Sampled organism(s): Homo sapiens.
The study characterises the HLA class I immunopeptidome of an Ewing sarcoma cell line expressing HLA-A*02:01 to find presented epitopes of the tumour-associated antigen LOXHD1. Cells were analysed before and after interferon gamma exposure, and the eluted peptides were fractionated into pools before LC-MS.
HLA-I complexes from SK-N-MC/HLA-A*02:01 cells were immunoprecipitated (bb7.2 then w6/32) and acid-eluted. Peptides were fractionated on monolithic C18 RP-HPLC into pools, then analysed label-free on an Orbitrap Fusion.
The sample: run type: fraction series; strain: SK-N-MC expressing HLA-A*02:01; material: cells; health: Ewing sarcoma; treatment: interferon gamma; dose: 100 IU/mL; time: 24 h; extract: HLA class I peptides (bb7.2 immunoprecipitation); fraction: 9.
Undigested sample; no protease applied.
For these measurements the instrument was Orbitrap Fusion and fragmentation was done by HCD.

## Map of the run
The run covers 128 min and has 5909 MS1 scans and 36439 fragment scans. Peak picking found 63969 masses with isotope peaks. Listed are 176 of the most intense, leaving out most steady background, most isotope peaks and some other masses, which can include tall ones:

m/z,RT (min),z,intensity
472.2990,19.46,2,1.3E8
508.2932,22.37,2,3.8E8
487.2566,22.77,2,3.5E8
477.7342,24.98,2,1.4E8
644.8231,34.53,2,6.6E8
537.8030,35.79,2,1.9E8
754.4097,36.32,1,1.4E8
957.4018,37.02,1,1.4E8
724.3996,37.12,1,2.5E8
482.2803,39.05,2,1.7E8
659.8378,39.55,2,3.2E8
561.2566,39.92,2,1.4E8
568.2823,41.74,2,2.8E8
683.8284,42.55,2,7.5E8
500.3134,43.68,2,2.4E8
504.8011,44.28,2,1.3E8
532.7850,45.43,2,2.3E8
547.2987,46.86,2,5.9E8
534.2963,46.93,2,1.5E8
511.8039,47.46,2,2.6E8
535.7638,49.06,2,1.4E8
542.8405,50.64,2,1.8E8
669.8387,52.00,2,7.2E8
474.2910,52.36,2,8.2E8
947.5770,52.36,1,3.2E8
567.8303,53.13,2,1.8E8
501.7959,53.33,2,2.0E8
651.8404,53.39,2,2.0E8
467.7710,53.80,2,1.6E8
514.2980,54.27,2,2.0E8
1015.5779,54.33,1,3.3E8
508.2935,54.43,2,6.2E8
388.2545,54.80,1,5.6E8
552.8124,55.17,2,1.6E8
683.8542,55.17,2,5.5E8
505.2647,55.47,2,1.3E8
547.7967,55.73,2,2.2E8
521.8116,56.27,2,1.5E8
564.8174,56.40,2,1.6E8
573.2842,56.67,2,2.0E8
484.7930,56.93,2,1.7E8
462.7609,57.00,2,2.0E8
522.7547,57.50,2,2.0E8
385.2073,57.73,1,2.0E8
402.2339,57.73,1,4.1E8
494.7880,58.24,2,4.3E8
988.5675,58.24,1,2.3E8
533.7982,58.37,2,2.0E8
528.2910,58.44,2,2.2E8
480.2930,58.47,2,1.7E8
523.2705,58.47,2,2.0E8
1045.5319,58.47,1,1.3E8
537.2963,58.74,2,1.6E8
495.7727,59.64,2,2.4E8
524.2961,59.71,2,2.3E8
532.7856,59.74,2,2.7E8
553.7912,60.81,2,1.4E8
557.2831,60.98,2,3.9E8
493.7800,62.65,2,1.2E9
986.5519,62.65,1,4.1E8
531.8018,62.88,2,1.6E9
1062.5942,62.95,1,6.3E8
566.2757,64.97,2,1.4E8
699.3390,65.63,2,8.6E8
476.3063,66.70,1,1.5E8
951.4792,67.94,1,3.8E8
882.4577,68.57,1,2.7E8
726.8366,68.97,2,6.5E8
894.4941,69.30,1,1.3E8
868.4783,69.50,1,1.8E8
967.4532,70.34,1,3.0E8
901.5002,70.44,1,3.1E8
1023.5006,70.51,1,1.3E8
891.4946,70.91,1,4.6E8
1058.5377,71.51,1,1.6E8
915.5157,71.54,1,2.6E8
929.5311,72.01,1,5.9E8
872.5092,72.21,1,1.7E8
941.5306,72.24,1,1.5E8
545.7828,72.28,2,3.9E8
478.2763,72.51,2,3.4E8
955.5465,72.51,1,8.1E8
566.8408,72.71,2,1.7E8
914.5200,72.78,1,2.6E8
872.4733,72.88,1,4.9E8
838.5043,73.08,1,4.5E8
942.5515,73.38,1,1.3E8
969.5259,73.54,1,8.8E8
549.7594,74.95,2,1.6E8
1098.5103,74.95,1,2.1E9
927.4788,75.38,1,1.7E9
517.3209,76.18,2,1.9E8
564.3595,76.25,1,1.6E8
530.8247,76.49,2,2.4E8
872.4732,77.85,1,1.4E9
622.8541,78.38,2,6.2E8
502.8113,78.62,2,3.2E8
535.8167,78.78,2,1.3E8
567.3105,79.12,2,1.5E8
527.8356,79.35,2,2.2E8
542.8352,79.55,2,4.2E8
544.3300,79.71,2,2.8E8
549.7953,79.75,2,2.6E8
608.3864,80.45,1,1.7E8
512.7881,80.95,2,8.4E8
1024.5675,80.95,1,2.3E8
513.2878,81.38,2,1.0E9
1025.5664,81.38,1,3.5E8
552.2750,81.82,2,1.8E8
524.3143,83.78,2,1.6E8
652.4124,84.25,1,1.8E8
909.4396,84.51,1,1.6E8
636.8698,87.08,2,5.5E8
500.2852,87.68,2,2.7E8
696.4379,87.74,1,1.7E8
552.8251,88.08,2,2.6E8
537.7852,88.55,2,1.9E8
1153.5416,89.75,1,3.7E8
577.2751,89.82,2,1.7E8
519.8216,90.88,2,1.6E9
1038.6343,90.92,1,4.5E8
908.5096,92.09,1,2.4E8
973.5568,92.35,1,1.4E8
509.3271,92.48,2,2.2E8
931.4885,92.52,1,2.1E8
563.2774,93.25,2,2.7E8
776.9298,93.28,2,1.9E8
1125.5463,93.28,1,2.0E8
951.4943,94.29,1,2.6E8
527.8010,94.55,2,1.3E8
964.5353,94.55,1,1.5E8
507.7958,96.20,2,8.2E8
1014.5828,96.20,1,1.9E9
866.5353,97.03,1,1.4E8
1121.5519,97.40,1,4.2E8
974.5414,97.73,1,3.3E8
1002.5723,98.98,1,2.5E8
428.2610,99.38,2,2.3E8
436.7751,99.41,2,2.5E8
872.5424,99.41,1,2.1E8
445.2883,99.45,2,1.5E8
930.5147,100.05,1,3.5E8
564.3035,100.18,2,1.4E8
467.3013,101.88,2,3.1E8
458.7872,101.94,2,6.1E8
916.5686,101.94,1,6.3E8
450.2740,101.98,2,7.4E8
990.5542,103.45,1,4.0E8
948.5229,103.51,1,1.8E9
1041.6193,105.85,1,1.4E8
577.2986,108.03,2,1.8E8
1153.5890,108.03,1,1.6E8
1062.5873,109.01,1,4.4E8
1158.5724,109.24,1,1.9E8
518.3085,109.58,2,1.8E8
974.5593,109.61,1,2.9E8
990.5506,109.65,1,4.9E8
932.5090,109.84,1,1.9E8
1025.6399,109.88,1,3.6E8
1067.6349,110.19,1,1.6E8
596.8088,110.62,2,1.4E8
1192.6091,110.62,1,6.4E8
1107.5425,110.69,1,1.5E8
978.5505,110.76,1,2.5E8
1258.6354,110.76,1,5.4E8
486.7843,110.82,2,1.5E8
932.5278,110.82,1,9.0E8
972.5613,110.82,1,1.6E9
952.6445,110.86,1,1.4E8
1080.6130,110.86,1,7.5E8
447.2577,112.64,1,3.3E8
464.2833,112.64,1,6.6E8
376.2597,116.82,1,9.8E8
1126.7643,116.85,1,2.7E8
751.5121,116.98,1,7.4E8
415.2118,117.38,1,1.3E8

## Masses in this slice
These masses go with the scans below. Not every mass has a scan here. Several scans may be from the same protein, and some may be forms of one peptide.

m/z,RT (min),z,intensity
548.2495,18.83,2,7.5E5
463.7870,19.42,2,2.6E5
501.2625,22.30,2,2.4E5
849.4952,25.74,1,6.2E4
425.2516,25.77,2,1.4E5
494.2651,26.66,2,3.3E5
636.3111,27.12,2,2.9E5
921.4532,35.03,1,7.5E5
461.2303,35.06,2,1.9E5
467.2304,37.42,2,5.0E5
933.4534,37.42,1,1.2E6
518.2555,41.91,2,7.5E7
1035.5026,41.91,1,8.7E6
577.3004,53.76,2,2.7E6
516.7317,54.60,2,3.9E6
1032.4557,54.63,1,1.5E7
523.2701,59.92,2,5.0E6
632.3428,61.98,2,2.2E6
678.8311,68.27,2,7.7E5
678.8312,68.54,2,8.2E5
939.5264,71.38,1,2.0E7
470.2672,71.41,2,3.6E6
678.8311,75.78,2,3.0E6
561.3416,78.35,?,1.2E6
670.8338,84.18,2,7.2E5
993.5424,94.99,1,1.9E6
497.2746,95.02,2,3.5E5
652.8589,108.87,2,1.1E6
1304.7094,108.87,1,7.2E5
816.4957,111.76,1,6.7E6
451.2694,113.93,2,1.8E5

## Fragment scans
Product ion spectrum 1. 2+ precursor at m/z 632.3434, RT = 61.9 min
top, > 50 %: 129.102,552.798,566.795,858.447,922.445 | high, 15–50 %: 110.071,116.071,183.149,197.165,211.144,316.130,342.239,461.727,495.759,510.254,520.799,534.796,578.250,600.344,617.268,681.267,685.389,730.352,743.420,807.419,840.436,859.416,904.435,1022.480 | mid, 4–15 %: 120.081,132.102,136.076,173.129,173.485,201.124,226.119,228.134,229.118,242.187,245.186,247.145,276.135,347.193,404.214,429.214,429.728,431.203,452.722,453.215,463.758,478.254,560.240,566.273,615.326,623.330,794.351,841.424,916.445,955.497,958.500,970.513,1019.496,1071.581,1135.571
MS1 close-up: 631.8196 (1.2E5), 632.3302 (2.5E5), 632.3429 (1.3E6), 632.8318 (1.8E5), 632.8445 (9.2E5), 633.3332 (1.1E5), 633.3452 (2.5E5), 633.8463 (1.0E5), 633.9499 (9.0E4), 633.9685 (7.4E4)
Annotation: y(1) (132.10), y(2) (245.19), y(3) (342.24), b(2) (242.19), b(6) (807.42), b(6)^2+ (404.21), b(7) (922.45), b(7)^2+ (461.73), b(8) (1019.50), b(8)^2+ (510.25), b(9)^2+ (566.80), y(8)-CH4SO (958.50), y(9)-CH4SO (1071.58), b(6)-CH4SO (743.42), b(7)-CH4SO (858.45), b(7)-H2O (904.44), b(7)-H2O^2+ (452.72), b(7)-NH3^2+ (453.22), b(8)-CH4SO (955.50), p-CH4SO^2+ (600.34), imm F (120.08)
Possible sequences: {"KLM(+15.99)RFDDPLL": 0.98}
From: Leucine--tRNA ligase, cytoplasmic (LARS1, Q9P2J5)

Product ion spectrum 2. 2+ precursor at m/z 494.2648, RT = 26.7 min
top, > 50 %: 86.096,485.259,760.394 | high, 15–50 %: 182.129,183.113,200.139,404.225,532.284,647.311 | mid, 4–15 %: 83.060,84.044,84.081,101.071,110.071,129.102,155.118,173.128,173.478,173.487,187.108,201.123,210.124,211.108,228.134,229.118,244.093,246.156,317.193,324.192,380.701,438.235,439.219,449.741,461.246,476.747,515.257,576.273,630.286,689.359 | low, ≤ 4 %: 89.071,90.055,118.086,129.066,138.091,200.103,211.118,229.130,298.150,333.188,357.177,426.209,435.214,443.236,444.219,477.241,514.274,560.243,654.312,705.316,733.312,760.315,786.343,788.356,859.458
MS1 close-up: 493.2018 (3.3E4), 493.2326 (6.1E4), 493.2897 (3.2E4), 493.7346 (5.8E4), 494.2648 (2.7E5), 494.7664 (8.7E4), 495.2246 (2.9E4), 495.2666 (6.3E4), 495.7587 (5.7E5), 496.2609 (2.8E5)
Annotation: y(1) (90.06), y(2) (246.16), y(3) (317.19), y(4) (404.23), y(5) (532.28), y(6) (647.31), y(7) (760.39), y(7)^2+ (380.70), y(8) (859.46), b(2) (228.13), b(8)^2+ (449.74), y(2)-NH3 (229.13), y(5)-H2O (514.27), y(5)-NH3 (515.26), y(6)-NH3 (630.29), b(2)-H2O (210.12), b(2)-NH3 (211.11), b(3)-NH3 (324.19), b(4)-H2O (438.24), b(4)-NH3 (439.22), b(6)-NH3 (654.31), a(1) (101.07), a(2) (200.14), p-H2O^2+ (485.26), internal LD-CO (201.12), internal LD (229.12), internal DQ (244.09), internal LDQ (357.18), internal QSAR (443.24), imm Q-NH3 (84.04), imm L/I (86.10)
Possible sequences: {"QVLDQSARA": 0.99}
From: Programmed cell death protein 5 (PDCD5, O14737)

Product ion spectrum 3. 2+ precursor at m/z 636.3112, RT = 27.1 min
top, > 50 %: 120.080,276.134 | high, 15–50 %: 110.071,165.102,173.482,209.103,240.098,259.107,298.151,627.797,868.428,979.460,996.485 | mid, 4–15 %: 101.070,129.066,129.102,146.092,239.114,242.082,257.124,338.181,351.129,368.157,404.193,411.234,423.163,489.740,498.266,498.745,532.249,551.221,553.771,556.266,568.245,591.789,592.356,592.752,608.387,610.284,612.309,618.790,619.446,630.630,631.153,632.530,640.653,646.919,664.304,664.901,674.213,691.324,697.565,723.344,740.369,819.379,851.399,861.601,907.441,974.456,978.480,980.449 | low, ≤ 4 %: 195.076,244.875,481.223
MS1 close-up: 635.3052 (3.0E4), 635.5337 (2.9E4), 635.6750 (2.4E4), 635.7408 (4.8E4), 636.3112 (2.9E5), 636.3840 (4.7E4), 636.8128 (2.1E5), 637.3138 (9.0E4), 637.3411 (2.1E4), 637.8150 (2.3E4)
Annotation: y(3) (298.15), y(4) (411.23), y(5) (498.27), y(6) (612.31), y(7) (740.37), y(8) (868.43), y(9) (996.49), y(9)^2+ (498.75), b(2) (276.13), b(3) (404.19), b(4) (532.25), b(9)^2+ (556.27), b(10)^2+ (591.79), y(7)-NH3 (723.34), y(8)-NH3 (851.40), y(9)-H2O (978.48), y(9)-NH3 (979.46), y(9)-H2O^2+ (489.74), y(10)-H2O^2+ (553.77), b(2)-NH3 (259.11), p-NH3^2+ (627.80), internal HA (209.10), internal QQ (257.12), internal SIH (338.18), imm Q (101.07), imm H (110.07), imm F (120.08)
Possible sequences: {"FQQQQNSIHAA": 0.99}
From: Zinc finger CCCH domain-containing protein 14 (ZC3H14, Q6PJT7)

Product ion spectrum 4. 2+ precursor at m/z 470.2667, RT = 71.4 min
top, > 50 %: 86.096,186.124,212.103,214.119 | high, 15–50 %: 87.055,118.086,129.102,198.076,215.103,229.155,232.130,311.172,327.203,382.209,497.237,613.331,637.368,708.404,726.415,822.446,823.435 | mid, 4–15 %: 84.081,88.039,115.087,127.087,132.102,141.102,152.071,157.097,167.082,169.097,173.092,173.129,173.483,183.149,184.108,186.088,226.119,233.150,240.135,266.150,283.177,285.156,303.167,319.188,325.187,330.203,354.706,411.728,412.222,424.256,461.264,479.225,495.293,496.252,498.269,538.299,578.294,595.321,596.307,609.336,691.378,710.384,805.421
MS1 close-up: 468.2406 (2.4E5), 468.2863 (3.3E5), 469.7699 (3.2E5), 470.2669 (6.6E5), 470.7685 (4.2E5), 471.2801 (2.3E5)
Annotation: y(1) (118.09), y(2) (232.13), y(3) (303.17), y(6) (613.33), y(7) (726.42), b(2) (214.12), b(3) (327.20), b(4) (424.26), b(5) (538.30), b(6) (637.37), b(7) (708.40), b(8) (822.45), y(2)-NH3 (215.10), y(3)-H2O (285.16), y(6)-NH3 (596.31), b(7)-NH3 (691.38), b(8)-NH3 (805.42), a(1) (87.06), a(2) (186.12), p-H2O^2+ (461.26), internal PN-CO (184.11), internal AN (186.09), internal PN (212.10), internal PNV (311.17), internal IPN (325.19), internal PNVA (382.21), internal PNVAN (496.25), imm L/I (86.10)
Possible sequences: {"NVIPNVANV": 0.99}
From: Terminal nucleotidyltransferase 5A (TENT5A, Q96IP4)

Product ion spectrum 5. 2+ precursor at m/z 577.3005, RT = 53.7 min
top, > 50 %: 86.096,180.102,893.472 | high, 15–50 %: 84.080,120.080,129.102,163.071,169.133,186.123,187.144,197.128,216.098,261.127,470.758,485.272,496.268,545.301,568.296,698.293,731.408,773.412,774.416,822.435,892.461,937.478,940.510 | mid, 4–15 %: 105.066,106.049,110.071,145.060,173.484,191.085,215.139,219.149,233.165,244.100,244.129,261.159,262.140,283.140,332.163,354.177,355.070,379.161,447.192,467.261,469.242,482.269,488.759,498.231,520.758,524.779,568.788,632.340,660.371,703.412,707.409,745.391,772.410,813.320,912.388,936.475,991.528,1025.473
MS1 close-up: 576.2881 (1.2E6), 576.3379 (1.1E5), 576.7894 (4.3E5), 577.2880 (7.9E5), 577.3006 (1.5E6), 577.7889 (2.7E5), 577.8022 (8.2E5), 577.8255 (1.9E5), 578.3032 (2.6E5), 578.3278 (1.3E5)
Annotation: y(1) (106.05), y(2) (163.07), y(3) (262.14), y(7) (707.41), y(8) (822.44), y(9) (893.47), y(10)^2+ (520.76), b(2) (261.13), b(3) (332.16), b(4) (447.19), b(7) (745.39), b(8) (892.46), b(9) (991.53), b(9)^2+ (496.27), b(10)^2+ (524.78), y(2)-H2O (145.06), y(3)-H2O (244.13), y(10)-CH4SO^2+ (488.76), b(2)-CH4SO (197.13), p-CH4SO^2+ (545.30), p-H2O^2+ (568.30), p-NH3^2+ (568.79), imm K-NH3 (84.08), imm L/I (86.10), imm F (120.08)
Possible sequences: {"LM(+15.99)ADGKIFVGS": 0.99}
From: E3 ubiquitin-protein ligase ZFP91 (ZFP91, Q96JP5)

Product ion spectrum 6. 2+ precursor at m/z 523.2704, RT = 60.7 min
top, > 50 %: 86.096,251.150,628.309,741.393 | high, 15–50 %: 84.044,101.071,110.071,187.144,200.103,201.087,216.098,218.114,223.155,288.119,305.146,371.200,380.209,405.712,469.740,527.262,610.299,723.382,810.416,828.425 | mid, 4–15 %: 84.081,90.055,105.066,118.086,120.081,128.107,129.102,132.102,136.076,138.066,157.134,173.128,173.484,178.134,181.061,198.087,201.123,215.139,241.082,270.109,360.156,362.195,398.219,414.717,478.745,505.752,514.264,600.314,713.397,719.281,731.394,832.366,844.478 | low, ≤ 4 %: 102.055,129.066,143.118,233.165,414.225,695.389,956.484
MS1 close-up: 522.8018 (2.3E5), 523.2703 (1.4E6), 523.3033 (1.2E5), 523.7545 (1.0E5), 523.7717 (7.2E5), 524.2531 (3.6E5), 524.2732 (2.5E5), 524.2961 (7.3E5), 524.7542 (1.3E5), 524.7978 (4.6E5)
Annotation: y(1) (90.06), y(2) (218.11), y(3) (305.15), b(2) (251.15), b(3) (398.22), b(4) (527.26), b(5) (628.31), b(6) (741.39), b(6)^2+ (371.20), b(7) (828.43), b(7)^2+ (414.72), b(8) (956.48), b(8)^2+ (478.75), y(2)-H2O (200.10), y(2)-NH3 (201.09), y(3)-NH3 (288.12), b(3)-H2O (380.21), b(5)-H2O (610.30), b(6)-H2O (723.38), b(6)-H2O^2+ (362.20), b(7)-H2O (810.42), b(7)-H2O^2+ (405.71), b(8)-H2O^2+ (469.74), a(2) (223.16), a(5) (600.31), a(6) (713.40), p-H2O^2+ (514.26), internal IS-CO (173.13), internal TI-CO (187.14), internal SQ-H2O (198.09), internal IS (201.12), internal TI (215.14), internal SQ (216.10), imm E-H2O (84.04), imm L/I (86.10), imm Q (101.07), imm E (102.06), imm H (110.07), imm F (120.08)
Possible sequences: {"HLFETISQA": 0.99}
From: Proteasome subunit beta type-3 (PSMB3, P49720)

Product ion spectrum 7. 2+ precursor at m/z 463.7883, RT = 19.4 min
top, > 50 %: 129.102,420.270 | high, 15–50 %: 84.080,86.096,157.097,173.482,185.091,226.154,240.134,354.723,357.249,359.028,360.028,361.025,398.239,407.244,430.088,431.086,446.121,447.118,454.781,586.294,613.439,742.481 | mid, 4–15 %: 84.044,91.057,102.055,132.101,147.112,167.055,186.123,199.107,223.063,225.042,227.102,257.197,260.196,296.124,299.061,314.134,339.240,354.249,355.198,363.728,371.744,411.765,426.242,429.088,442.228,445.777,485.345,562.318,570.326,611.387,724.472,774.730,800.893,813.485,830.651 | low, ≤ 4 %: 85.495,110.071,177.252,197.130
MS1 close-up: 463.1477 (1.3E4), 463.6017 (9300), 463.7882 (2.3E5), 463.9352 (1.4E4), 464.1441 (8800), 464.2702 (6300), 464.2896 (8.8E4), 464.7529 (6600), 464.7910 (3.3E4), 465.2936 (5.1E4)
Annotation: y(1) (132.10), y(2) (260.20), y(3) (357.25), y(4) (485.35), y(5) (613.44), y(6) (742.48), y(6)^2+ (371.74), y(7)^2+ (420.27), b(2) (185.09), b(3) (314.13), b(4) (442.23), b(5) (570.33), b(7)^2+ (398.24), y(3)-H2O (339.24), y(6)-H2O (724.47), b(3)-H2O (296.12), a(2) (157.10), p-H2O^2+ (454.78), internal KKP (354.25), internal PEK (355.20), imm E-H2O (84.04), imm K-NH3 (84.08), imm L/I (86.10), imm E (102.06)
Possible sequences: {"SPEKKPKI": 0.99}
From: Ribosomal L1 domain-containing protein 1 (RSL1D1, O76021)

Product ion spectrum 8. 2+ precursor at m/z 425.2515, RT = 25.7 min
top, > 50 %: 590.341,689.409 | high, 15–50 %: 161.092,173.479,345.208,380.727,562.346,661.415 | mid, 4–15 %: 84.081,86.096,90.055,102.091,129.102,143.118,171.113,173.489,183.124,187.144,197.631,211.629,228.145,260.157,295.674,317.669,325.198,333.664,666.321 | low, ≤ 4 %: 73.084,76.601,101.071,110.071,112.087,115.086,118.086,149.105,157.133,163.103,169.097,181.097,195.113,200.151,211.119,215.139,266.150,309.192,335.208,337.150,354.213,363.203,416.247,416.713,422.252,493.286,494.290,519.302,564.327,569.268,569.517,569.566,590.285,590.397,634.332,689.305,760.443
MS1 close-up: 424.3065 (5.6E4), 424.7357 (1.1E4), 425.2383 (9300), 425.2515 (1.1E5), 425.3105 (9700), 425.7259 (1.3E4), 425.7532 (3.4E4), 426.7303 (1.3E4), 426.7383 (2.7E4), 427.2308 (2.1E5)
Annotation: y(1) (90.06), y(2) (161.09), b(2) (228.15), b(3) (325.20), b(4) (422.25), b(4)^2+ (211.63), b(5) (519.30), b(6) (590.34), b(6)^2+ (295.67), b(7) (689.41), b(7)^2+ (345.21), b(8) (760.44), b(8)^2+ (380.73), b(2)-NH3 (211.12), a(2) (200.15), a(6) (562.35), a(7) (661.42), p-H2O^2+ (416.25), internal AV-CO (143.12), internal AP (169.10), internal AV (171.11), internal PP (195.11), internal APP (266.15), internal APPP (363.20), imm R-NH3 (112.09)
Possible sequences: {"RAPPPAVAA": 0.95}
From: Sterile alpha motif domain-containing protein 1 (SAMD1, Q6SPF0)

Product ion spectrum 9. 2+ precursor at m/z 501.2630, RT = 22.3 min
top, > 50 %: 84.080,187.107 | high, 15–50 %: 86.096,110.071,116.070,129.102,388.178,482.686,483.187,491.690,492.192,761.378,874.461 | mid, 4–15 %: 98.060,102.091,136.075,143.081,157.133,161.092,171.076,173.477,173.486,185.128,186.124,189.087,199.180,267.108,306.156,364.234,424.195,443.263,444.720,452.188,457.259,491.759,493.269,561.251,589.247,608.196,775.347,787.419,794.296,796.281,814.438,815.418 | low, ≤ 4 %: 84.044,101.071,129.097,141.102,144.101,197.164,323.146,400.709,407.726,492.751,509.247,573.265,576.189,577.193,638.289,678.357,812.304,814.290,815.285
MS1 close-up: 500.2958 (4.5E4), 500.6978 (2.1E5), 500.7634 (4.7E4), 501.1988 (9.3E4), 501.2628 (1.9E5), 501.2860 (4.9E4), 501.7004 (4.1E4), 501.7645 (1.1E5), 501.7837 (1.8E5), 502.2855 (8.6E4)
Annotation: y(2) (187.11), y(5) (509.25), y(6) (638.29), y(7) (775.35), y(7)^2+ (388.18), y(8)^2+ (444.72), b(3) (364.23), b(6) (678.36), b(7) (815.42), y(3)-H2O (306.16), a(2) (199.18), a(7) (787.42), p-NH3^2+ (492.75), internal GQH (323.15), internal HEGQ (452.19), imm E-H2O (84.04), imm L/I (86.10), imm Q (101.07), imm H (110.07)
Possible sequences: {"LLHEGQHPA": 0.99}
From: Pyrroline-5-carboxylate reductase 3 (PYCR3, Q53H96)

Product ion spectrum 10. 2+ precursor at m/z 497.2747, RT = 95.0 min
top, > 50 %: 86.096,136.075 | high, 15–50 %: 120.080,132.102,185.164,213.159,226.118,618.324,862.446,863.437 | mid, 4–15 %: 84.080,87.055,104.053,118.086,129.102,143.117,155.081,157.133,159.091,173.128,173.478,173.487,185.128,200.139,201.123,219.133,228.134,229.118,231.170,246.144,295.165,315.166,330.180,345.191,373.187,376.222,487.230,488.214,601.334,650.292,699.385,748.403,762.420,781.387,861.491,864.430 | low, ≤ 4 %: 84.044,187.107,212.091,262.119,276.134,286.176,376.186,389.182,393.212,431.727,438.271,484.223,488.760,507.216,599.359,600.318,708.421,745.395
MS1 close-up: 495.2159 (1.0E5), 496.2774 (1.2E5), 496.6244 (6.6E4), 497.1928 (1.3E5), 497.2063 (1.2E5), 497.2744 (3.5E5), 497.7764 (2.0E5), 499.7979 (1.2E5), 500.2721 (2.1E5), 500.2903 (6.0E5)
Annotation: y(1) (132.10), y(2) (246.14), y(3) (393.21), y(6) (618.32), y(7) (781.39), b(2) (213.16), b(3) (376.22), b(6) (601.33), b(7) (748.40), b(8) (862.45), y(2)-H2O (228.13), y(2)-NH3 (229.12), y(3)-NH3 (376.19), a(2) (185.16), p-NH3^2+ (488.76), internal PG (155.08), internal PGA (226.12), internal FN (262.12), internal GAF (276.13), internal PGAF (373.19), internal YPGA (389.18), internal PGAFN (487.23), imm L/I (86.10), imm N (87.06), imm F (120.08), imm Y (136.08)
Possible sequences: {"LVYPGAFNL": 0.99}
From: Omega-amidase NIT2 (NIT2, Q9NQR4)

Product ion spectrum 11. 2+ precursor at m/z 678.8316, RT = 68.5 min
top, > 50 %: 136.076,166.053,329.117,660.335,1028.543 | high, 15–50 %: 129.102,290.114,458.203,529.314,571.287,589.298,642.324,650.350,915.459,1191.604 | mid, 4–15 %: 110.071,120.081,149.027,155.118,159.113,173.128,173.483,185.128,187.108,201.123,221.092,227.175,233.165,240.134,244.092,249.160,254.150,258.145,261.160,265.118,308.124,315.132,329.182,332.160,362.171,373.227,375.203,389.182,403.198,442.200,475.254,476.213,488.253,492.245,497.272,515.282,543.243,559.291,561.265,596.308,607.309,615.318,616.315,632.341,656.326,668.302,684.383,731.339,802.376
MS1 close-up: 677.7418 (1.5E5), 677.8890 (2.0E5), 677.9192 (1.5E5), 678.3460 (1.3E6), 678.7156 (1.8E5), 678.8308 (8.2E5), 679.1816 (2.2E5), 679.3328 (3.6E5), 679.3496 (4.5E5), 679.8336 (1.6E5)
Annotation: y(1) (166.05), y(2) (329.12), y(3) (442.20), b(3) (373.23), b(4) (488.25), b(5) (559.29), b(6) (616.32), b(7) (731.34), b(8) (802.38), b(9) (915.46), b(10) (1028.54), b(11) (1191.60), b(11)^2+ (596.31), y(2)-CH4SO (265.12), internal AL (185.13), internal LI (227.18), internal DAG (244.09), internal AGDA (315.13), imm Y (136.08)
Possible sequences: {"KMIDAGDALIYM(+15.99)": 0.99}
From: Leucine--tRNA ligase, cytoplasmic (LARS1, Q9P2J5)

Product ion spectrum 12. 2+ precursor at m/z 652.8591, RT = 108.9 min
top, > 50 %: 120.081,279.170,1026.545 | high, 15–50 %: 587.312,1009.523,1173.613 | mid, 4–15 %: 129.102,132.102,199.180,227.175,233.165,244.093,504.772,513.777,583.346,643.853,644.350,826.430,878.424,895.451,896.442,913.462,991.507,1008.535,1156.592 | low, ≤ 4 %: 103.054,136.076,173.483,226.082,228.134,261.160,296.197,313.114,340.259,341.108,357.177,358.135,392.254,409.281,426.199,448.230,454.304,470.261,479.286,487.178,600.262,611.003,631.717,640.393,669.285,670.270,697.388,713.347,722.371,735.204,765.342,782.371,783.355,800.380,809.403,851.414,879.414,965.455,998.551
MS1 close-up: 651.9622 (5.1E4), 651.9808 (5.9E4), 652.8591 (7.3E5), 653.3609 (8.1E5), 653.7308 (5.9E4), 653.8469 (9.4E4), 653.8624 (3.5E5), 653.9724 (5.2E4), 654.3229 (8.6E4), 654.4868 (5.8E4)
Annotation: y(1) (132.10), y(2) (279.17), y(3) (392.25), y(4) (479.29), y(6) (722.37), y(7) (851.41), y(8) (965.46), b(2) (227.18), b(3) (340.26), b(4) (454.30), b(5) (583.35), b(6) (697.39), b(7) (826.43), b(8) (913.46), b(9) (1026.55), b(10) (1173.61), y(2)-H2O (261.16), b(7)-NH3 (809.40), b(8)-H2O (895.45), b(8)-NH3 (896.44), b(9)-H2O (1008.54), b(9)-NH3 (1009.52), b(10)-NH3 (1156.59), a(2) (199.18), a(9) (998.55), p-H2O^2+ (643.85), p-NH3^2+ (644.35), internal NE-H2O (226.08), internal LN (228.13), internal NE (244.09), internal LNE (357.18), internal NEN (358.14), internal LLNE (470.26), internal NENE (487.18), imm F (120.08)
Possible sequences: {"LLLNENESLFL": 0.99}
From: Ribosomal L1 domain-containing protein 1 (RSL1D1, O76021)

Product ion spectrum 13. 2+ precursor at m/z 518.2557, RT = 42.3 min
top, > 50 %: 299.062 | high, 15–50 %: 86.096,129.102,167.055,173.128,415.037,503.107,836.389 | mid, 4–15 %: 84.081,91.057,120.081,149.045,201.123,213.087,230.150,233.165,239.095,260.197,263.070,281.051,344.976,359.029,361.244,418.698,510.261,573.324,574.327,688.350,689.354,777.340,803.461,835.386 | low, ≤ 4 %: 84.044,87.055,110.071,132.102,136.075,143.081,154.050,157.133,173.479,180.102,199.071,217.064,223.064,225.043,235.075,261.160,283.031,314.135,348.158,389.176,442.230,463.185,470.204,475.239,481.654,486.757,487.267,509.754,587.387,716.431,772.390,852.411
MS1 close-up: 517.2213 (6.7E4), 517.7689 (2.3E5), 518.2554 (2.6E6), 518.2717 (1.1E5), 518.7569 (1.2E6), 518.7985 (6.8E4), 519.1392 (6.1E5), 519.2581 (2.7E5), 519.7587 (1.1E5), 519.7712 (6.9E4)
Annotation: y(1) (132.10), y(2) (260.20), y(3) (361.24), y(5) (573.32), y(6) (688.35), y(7) (835.39), b(2) (201.12), b(3) (348.16), b(4) (463.19), a(2) (173.13), internal PDT (314.14), internal PDTK (442.23), imm K-NH3 (84.08), imm L/I (86.10)
Possible sequences: {"SLM(+15.99)DPDTKL": 0.99}
From: Actin-related protein 2/3 complex subunit 3 (ARPC3, O15145)

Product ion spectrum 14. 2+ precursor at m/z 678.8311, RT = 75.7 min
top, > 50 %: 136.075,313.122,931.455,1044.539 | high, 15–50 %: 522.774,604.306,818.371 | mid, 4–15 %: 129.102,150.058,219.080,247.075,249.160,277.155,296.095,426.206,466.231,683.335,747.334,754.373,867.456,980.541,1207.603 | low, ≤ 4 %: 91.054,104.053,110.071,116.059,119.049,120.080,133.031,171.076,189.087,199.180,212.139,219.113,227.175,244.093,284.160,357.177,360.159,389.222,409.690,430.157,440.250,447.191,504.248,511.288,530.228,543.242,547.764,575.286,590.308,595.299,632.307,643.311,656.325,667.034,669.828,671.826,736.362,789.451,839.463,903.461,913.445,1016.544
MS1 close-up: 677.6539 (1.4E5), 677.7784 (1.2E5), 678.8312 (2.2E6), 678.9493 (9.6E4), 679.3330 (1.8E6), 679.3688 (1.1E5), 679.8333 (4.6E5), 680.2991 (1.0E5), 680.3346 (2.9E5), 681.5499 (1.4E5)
Annotation: y(1) (150.06), y(2) (313.12), y(3) (426.21), b(3) (389.22), b(4) (504.25), b(5) (575.29), b(6) (632.31), b(7) (747.33), b(8) (818.37), b(8)^2+ (409.69), b(9) (931.46), b(9)^2+ (466.23), b(10) (1044.54), b(10)^2+ (522.77), b(11) (1207.60), b(11)^2+ (604.31), b(2)-CH4SO (212.14), b(4)-CH4SO (440.25), b(5)-CH4SO (511.29), b(7)-CH4SO (683.34), b(8)-CH4SO (754.37), b(9)-CH4SO (867.46), b(9)-H2O (913.45), b(10)-CH4SO (980.54), b(11)-H2O^2+ (595.30), a(9) (903.46), a(10) (1016.54), p-H2O^2+ (669.83), internal LI-CO (199.18), internal LI (227.18), internal DAG (244.09), internal IY-CO (249.16), internal IY (277.16), internal IDAG (357.18), internal M(+15.99)IDA (447.19), imm M (104.05), imm Y (136.08)
Possible sequences: {"KM(+15.99)IDAGDALIYM": 0.99}
From: Leucine--tRNA ligase, cytoplasmic (LARS1, Q9P2J5)

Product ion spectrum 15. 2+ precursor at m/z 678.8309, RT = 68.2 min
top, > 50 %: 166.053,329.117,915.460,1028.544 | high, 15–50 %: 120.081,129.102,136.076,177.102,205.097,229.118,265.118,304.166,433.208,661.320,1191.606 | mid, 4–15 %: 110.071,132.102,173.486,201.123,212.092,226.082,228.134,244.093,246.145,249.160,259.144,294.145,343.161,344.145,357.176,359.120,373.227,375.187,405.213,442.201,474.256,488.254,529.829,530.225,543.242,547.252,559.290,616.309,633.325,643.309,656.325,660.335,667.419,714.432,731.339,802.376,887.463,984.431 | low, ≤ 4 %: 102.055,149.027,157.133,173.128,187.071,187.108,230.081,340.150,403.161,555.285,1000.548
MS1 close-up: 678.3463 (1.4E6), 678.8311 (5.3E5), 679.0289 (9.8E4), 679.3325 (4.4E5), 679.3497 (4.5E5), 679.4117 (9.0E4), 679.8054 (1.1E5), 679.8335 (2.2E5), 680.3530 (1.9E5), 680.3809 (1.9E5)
Same precursor as scan 11 and at about the same time. The peaks in common include scan 11's b(7), b(8), b(9), b(10), b(11), y(1), y(2) and y(3).
Annotation: y(1) (166.05), y(2) (329.12), y(3) (442.20), y(4) (555.29), y(9) (984.43), b(3) (373.23), b(4) (488.25), b(5) (559.29), b(6) (616.31), b(7) (731.34), b(8) (802.38), b(9) (915.46), b(10) (1028.54), b(11) (1191.61), y(1)-CH4SO (102.06), y(2)-CH4SO (265.12), a(9) (887.46), a(10) (1000.55), internal DA (187.07), internal ID-CO (201.12), internal ID (229.12), internal DAG (244.09), internal IDAG (357.18), internal DAGD (359.12), imm Y (136.08)
Possible sequences: {"KMIDAGDALIYM(+15.99)": 0.99}
From: Leucine--tRNA ligase, cytoplasmic (LARS1, Q9P2J5)

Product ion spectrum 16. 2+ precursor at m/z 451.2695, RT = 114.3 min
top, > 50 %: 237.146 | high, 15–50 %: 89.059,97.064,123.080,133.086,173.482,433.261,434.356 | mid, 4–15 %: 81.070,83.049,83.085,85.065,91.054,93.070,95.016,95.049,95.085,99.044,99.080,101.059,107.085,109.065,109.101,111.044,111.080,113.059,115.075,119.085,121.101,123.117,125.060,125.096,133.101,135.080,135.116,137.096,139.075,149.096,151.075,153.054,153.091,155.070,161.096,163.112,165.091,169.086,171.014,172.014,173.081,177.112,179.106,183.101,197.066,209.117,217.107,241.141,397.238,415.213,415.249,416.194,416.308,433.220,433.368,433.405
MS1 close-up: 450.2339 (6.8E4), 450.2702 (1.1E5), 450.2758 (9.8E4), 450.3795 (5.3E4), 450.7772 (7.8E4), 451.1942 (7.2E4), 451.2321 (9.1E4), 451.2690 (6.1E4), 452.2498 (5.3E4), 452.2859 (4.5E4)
Annotation: no ion series assigned
Possible sequences: no peptide assigned

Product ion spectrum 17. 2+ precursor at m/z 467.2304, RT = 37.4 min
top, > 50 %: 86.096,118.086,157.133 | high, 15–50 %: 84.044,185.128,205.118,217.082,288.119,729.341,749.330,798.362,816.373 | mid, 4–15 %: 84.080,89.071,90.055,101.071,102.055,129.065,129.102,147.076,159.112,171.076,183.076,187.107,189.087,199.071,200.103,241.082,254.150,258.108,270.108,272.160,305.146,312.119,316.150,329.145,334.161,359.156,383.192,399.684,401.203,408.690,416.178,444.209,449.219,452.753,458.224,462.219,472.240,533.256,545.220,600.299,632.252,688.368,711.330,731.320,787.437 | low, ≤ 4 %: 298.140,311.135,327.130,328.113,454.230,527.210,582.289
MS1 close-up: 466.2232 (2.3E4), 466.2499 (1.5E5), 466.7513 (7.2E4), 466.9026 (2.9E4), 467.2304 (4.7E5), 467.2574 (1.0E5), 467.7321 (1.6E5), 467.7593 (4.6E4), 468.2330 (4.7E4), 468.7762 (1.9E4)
Annotation: y(1) (118.09), y(2) (205.12), y(3) (334.16), y(4) (462.22), y(5) (533.26), y(7) (749.33), b(2) (185.13), b(3) (272.16), b(4) (401.20), b(5) (472.24), b(6) (600.30), b(7) (729.34), b(8) (816.37), y(2)-H2O (187.11), y(3)-H2O (316.15), y(4)-H2O (444.21), y(7)-H2O (731.32), b(3)-H2O (254.15), b(4)-H2O (383.19), b(5)-H2O (454.23), b(6)-H2O (582.29), b(7)-H2O (711.33), b(8)-H2O (798.36), a(2) (157.13), p-H2O^2+ (458.22), internal SE-CO (189.09), internal SE-H2O (199.07), internal AQ (200.10), internal SE (217.08), internal QE (258.11), internal SEA-H2O (270.11), internal SEA (288.12), internal EAQ-H2O (311.14), internal EAQ (329.15), internal SEAQ (416.18), imm E-H2O (84.04), imm L/I (86.10), imm Q (101.07), imm E (102.06)
Possible sequences: {"AISEAQESV": 0.99}
From: Zinc finger CCCH domain-containing protein 14 (ZC3H14, Q6PJT7)

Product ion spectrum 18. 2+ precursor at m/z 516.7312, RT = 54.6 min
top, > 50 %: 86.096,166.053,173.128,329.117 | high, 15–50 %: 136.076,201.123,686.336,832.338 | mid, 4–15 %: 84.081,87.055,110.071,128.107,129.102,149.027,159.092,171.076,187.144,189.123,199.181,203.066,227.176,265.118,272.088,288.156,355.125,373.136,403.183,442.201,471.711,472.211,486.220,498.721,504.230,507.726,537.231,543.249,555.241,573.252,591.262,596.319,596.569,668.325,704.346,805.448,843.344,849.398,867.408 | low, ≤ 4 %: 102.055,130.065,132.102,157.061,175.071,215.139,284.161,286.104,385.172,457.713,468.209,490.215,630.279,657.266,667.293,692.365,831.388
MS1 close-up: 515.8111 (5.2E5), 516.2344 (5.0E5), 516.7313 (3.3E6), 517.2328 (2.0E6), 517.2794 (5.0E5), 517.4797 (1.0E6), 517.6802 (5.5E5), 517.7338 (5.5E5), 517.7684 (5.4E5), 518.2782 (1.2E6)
Annotation: y(1) (166.05), y(2) (329.12), y(3) (442.20), y(4) (543.25), y(5) (630.28), y(7) (832.34), b(2) (201.12), b(3) (288.16), b(4) (403.18), b(5) (490.22), b(6) (591.26), b(7) (704.35), b(8) (867.41), y(1)-CH4SO (102.06), y(2)-CH4SO (265.12), b(4)-H2O (385.17), b(6)-H2O (573.25), b(7)-H2O (686.34), b(8)-H2O (849.40), a(2) (173.13), p-H2O^2+ (507.73), internal SD-CO (175.07), internal TI-CO (187.14), internal SD (203.07), internal TI (215.14), imm L/I (86.10), imm Y (136.08)
Possible sequences: {"SLSDSTIYM(+15.99)": 0.99}
From: Leucine--tRNA ligase, cytoplasmic (LARS1, Q9P2J5)

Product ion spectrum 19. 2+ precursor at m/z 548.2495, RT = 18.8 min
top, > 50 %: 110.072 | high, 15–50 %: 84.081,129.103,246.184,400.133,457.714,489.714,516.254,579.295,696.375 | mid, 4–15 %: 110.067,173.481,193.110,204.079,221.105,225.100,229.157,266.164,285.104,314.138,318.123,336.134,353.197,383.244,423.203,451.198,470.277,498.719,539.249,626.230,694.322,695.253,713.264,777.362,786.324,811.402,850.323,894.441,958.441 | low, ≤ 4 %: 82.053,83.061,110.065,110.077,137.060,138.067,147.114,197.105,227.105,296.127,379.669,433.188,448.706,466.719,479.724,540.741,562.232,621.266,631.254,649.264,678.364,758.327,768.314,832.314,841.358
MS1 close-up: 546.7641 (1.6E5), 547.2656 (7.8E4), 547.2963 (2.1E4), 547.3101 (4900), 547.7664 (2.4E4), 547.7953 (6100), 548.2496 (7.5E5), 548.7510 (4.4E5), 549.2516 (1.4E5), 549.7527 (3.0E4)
Annotation: y(2) (246.18), y(3) (383.24), y(4) (470.28), y(6) (696.38), y(7) (811.40), y(8) (958.44), y(8)^2+ (479.72), b(2) (285.10), b(3) (400.13), b(5) (626.23), b(6) (713.26), b(7) (850.32), b(8)^2+ (489.71), y(2)-NH3 (229.16), y(6)-H2O (678.36), y(8)-CH4SO (894.44), b(2)-CH4SO (221.11), b(3)-CH4SO (336.13), b(4)-CH4SO (433.19), b(5)-CH4SO (562.23), b(6)-CH4SO (649.26), b(6)-H2O (695.25), b(7)-CH4SO (786.32), b(7)-H2O (832.31), p-CH4SO^2+ (516.25), p-H2O^2+ (539.25), internal SH-CO (197.11), internal SH (225.10), internal PE (227.11), internal HK (266.16), internal PES-H2O (296.13), internal PES (314.14), internal SHK (353.20), internal PESH (451.20), internal PESHK (579.30), imm K-NH3 (84.08), imm H (110.07)
Possible sequences: {"HM(+15.99)DPESHKV": 0.99}
From: ALK tyrosine kinase receptor (ALK, Q9UM73)

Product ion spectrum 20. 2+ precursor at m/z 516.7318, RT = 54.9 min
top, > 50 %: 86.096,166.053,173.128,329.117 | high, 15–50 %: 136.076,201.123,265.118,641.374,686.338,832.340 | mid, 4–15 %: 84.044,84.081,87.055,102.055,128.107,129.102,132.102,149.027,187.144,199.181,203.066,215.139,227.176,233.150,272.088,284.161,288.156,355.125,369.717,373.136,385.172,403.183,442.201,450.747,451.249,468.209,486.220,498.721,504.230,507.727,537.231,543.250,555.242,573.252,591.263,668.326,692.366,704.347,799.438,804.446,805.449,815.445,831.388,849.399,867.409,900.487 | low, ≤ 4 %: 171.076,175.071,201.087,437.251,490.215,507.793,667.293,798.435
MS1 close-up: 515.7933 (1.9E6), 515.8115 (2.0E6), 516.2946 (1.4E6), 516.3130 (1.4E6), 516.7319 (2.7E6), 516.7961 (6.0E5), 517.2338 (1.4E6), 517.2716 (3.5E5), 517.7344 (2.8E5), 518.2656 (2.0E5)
Same precursor as scan 18 and at about the same time. Recurring here: that scan's b(6), b(7), b(8), y(1), y(2), y(3), y(4) and y(7).
Annotation: y(1) (166.05), y(2) (329.12), y(3) (442.20), y(4) (543.25), y(7) (832.34), b(2) (201.12), b(3) (288.16), b(4) (403.18), b(5) (490.22), b(6) (591.26), b(7) (704.35), b(8) (867.41), y(1)-CH4SO (102.06), y(2)-CH4SO (265.12), b(4)-H2O (385.17), b(6)-H2O (573.25), b(7)-H2O (686.34), b(8)-H2O (849.40), a(2) (173.13), p-H2O^2+ (507.73), internal SD-CO (175.07), internal TI-CO (187.14), internal SD (203.07), internal TI (215.14), imm L/I (86.10), imm Y (136.08)
Possible sequences: {"SLSDSTIYM(+15.99)": 0.99}
From: Leucine--tRNA ligase, cytoplasmic (LARS1, Q9P2J5)

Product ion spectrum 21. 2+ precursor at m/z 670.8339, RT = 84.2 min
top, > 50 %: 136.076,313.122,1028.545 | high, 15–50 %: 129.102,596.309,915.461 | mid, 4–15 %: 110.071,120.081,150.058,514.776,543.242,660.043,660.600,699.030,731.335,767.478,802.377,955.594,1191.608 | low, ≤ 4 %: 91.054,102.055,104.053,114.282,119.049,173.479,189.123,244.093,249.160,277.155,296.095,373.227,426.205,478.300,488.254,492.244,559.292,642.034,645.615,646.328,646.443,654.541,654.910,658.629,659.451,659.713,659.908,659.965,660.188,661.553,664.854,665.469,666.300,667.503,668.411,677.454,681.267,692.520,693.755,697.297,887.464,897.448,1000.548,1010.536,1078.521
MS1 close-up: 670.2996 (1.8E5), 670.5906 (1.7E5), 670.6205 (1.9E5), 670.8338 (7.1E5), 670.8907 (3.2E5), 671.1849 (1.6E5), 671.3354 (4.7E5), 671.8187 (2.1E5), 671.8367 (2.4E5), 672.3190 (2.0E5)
Relative to scan 15, the neutral mass is about 15.99 Da lighter. Recurring here: scan 15's b(3), b(4), b(5), b(7), b(8), b(9), b(10) and b(11). Moved by the same mass: scan 15's y(1) to 150.06, y(2) to 313.12, y(3) to 426.21.
Annotation: y(1) (150.06), y(2) (313.12), y(3) (426.21), b(3) (373.23), b(4) (488.25), b(5) (559.29), b(7) (731.34), b(8) (802.38), b(9) (915.46), b(10) (1028.55), b(10)^2+ (514.78), b(11) (1191.61), b(11)^2+ (596.31), b(9)-H2O (897.45), b(10)-H2O (1010.54), a(9) (887.46), a(10) (1000.55), internal DAG (244.09), internal IY-CO (249.16), internal IY (277.16), imm M (104.05), imm Y (136.08)
Possible sequences: {"KMIDAGDALIYM": 0.99}
From: Leucine--tRNA ligase, cytoplasmic (LARS1, Q9P2J5)

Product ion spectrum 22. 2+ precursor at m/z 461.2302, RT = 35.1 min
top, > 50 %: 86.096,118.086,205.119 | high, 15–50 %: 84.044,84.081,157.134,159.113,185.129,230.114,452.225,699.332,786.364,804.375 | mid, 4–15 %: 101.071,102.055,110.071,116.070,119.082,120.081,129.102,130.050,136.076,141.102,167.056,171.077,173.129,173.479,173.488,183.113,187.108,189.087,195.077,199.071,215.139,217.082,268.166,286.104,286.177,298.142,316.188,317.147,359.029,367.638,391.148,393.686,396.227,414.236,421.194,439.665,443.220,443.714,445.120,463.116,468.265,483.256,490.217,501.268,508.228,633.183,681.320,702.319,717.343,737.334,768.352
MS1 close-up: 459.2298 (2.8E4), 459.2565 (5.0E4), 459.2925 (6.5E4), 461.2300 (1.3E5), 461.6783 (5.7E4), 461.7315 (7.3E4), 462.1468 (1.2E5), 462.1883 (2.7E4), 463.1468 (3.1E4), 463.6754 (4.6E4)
Annotation: y(1) (118.09), y(2) (205.12), y(4) (421.19), y(5) (508.23), y(7) (737.33), b(2) (185.13), b(3) (286.18), b(4) (414.24), b(5) (501.27), b(7) (717.34), b(8) (804.38), y(2)-H2O (187.11), y(5)-H2O (490.22), b(3)-H2O (268.17), b(4)-H2O (396.23), b(5)-H2O (483.26), b(7)-H2O (699.33), b(8)-H2O (786.36), a(2) (157.13), p-H2O^2+ (452.23), internal SE-CO (189.09), internal SE-H2O (199.07), internal LT (215.14), internal SE (217.08), internal TQ (230.11), internal TQS (317.15), internal SSES (391.15), imm E-H2O (84.04), imm L/I (86.10), imm Q (101.07), imm E (102.06)
Possible sequences: {"ALTQSSESV": 0.99}
From: Centrosomal protein CCDC61 (CCDC61, Q9Y6R9)

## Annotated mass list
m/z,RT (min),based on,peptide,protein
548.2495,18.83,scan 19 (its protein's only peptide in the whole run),HM(+15.99)DPESHKV,ALK (rests on one peptide)
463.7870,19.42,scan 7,SPEKKPKI,RSL1D1
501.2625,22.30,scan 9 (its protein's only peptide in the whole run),LLHEGQHPA,PYCR3 (rests on one peptide)
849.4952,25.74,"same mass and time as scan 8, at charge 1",RAPPPAVAA,SAMD1
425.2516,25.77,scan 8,RAPPPAVAA,SAMD1
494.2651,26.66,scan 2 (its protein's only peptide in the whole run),QVLDQSARA,PDCD5 (rests on one peptide)
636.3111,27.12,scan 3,FQQQQNSIHAA,ZC3H14
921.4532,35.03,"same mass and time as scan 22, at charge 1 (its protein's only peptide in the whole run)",ALTQSSESV,CCDC61 (rests on one peptide)
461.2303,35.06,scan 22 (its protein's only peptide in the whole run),ALTQSSESV,CCDC61 (rests on one peptide)
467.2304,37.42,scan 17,AISEAQESV,ZC3H14
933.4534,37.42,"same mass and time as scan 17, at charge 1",AISEAQESV,ZC3H14
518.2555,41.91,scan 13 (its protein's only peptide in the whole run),SLM(+15.99)DPDTKL,ARPC3 (rests on one peptide)
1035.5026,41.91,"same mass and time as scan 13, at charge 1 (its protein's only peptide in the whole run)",SLM(+15.99)DPDTKL,ARPC3 (rests on one peptide)
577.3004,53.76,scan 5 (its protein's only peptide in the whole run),LM(+15.99)ADGKIFVGS,ZFP91 (rests on one peptide)
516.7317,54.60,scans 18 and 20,SLSDSTIYM(+15.99),LARS1
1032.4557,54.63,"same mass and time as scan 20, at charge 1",SLSDSTIYM(+15.99),LARS1
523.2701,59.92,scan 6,HLFETISQA,PSMB3
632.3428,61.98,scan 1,KLM(+15.99)RFDDPLL,LARS1
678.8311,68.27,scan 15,KMIDAGDALIYM(+15.99),LARS1
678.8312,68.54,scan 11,KMIDAGDALIYM(+15.99),LARS1
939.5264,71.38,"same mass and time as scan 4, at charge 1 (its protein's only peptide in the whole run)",NVIPNVANV,TENT5A (rests on one peptide)
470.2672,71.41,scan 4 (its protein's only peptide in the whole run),NVIPNVANV,TENT5A (rests on one peptide)
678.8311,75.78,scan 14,KM(+15.99)IDAGDALIYM,LARS1
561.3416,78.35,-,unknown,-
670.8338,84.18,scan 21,KMIDAGDALIYM,LARS1
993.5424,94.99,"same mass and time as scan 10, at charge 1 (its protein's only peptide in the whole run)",LVYPGAFNL,NIT2 (rests on one peptide)
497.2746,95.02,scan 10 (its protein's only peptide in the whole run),LVYPGAFNL,NIT2 (rests on one peptide)
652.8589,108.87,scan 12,LLLNENESLFL,RSL1D1
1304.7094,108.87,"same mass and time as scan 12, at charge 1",LLLNENESLFL,RSL1D1
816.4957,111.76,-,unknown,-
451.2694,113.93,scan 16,unknown,-

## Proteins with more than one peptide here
- Scans 1, 11, 14, 15, 18, 20 and 21: 3 peptides of Leucine--tRNA ligase, cytoplasmic (LARS1, Q9P2J5). These scans cover residues 497-508, 593-601 and 1114-1123 of its 1176 residues.
- Scans 3 and 17: 2 peptides of Zinc finger CCCH domain-containing protein 14 (ZC3H14, Q6PJT7). These scans cover residues 234-244 and 358-366 of its 736 residues.
- Scans 7 and 12: 2 peptides of Ribosomal L1 domain-containing protein 1 (RSL1D1, O76021). These scans cover residues 56-66 and 427-434 of its 490 residues.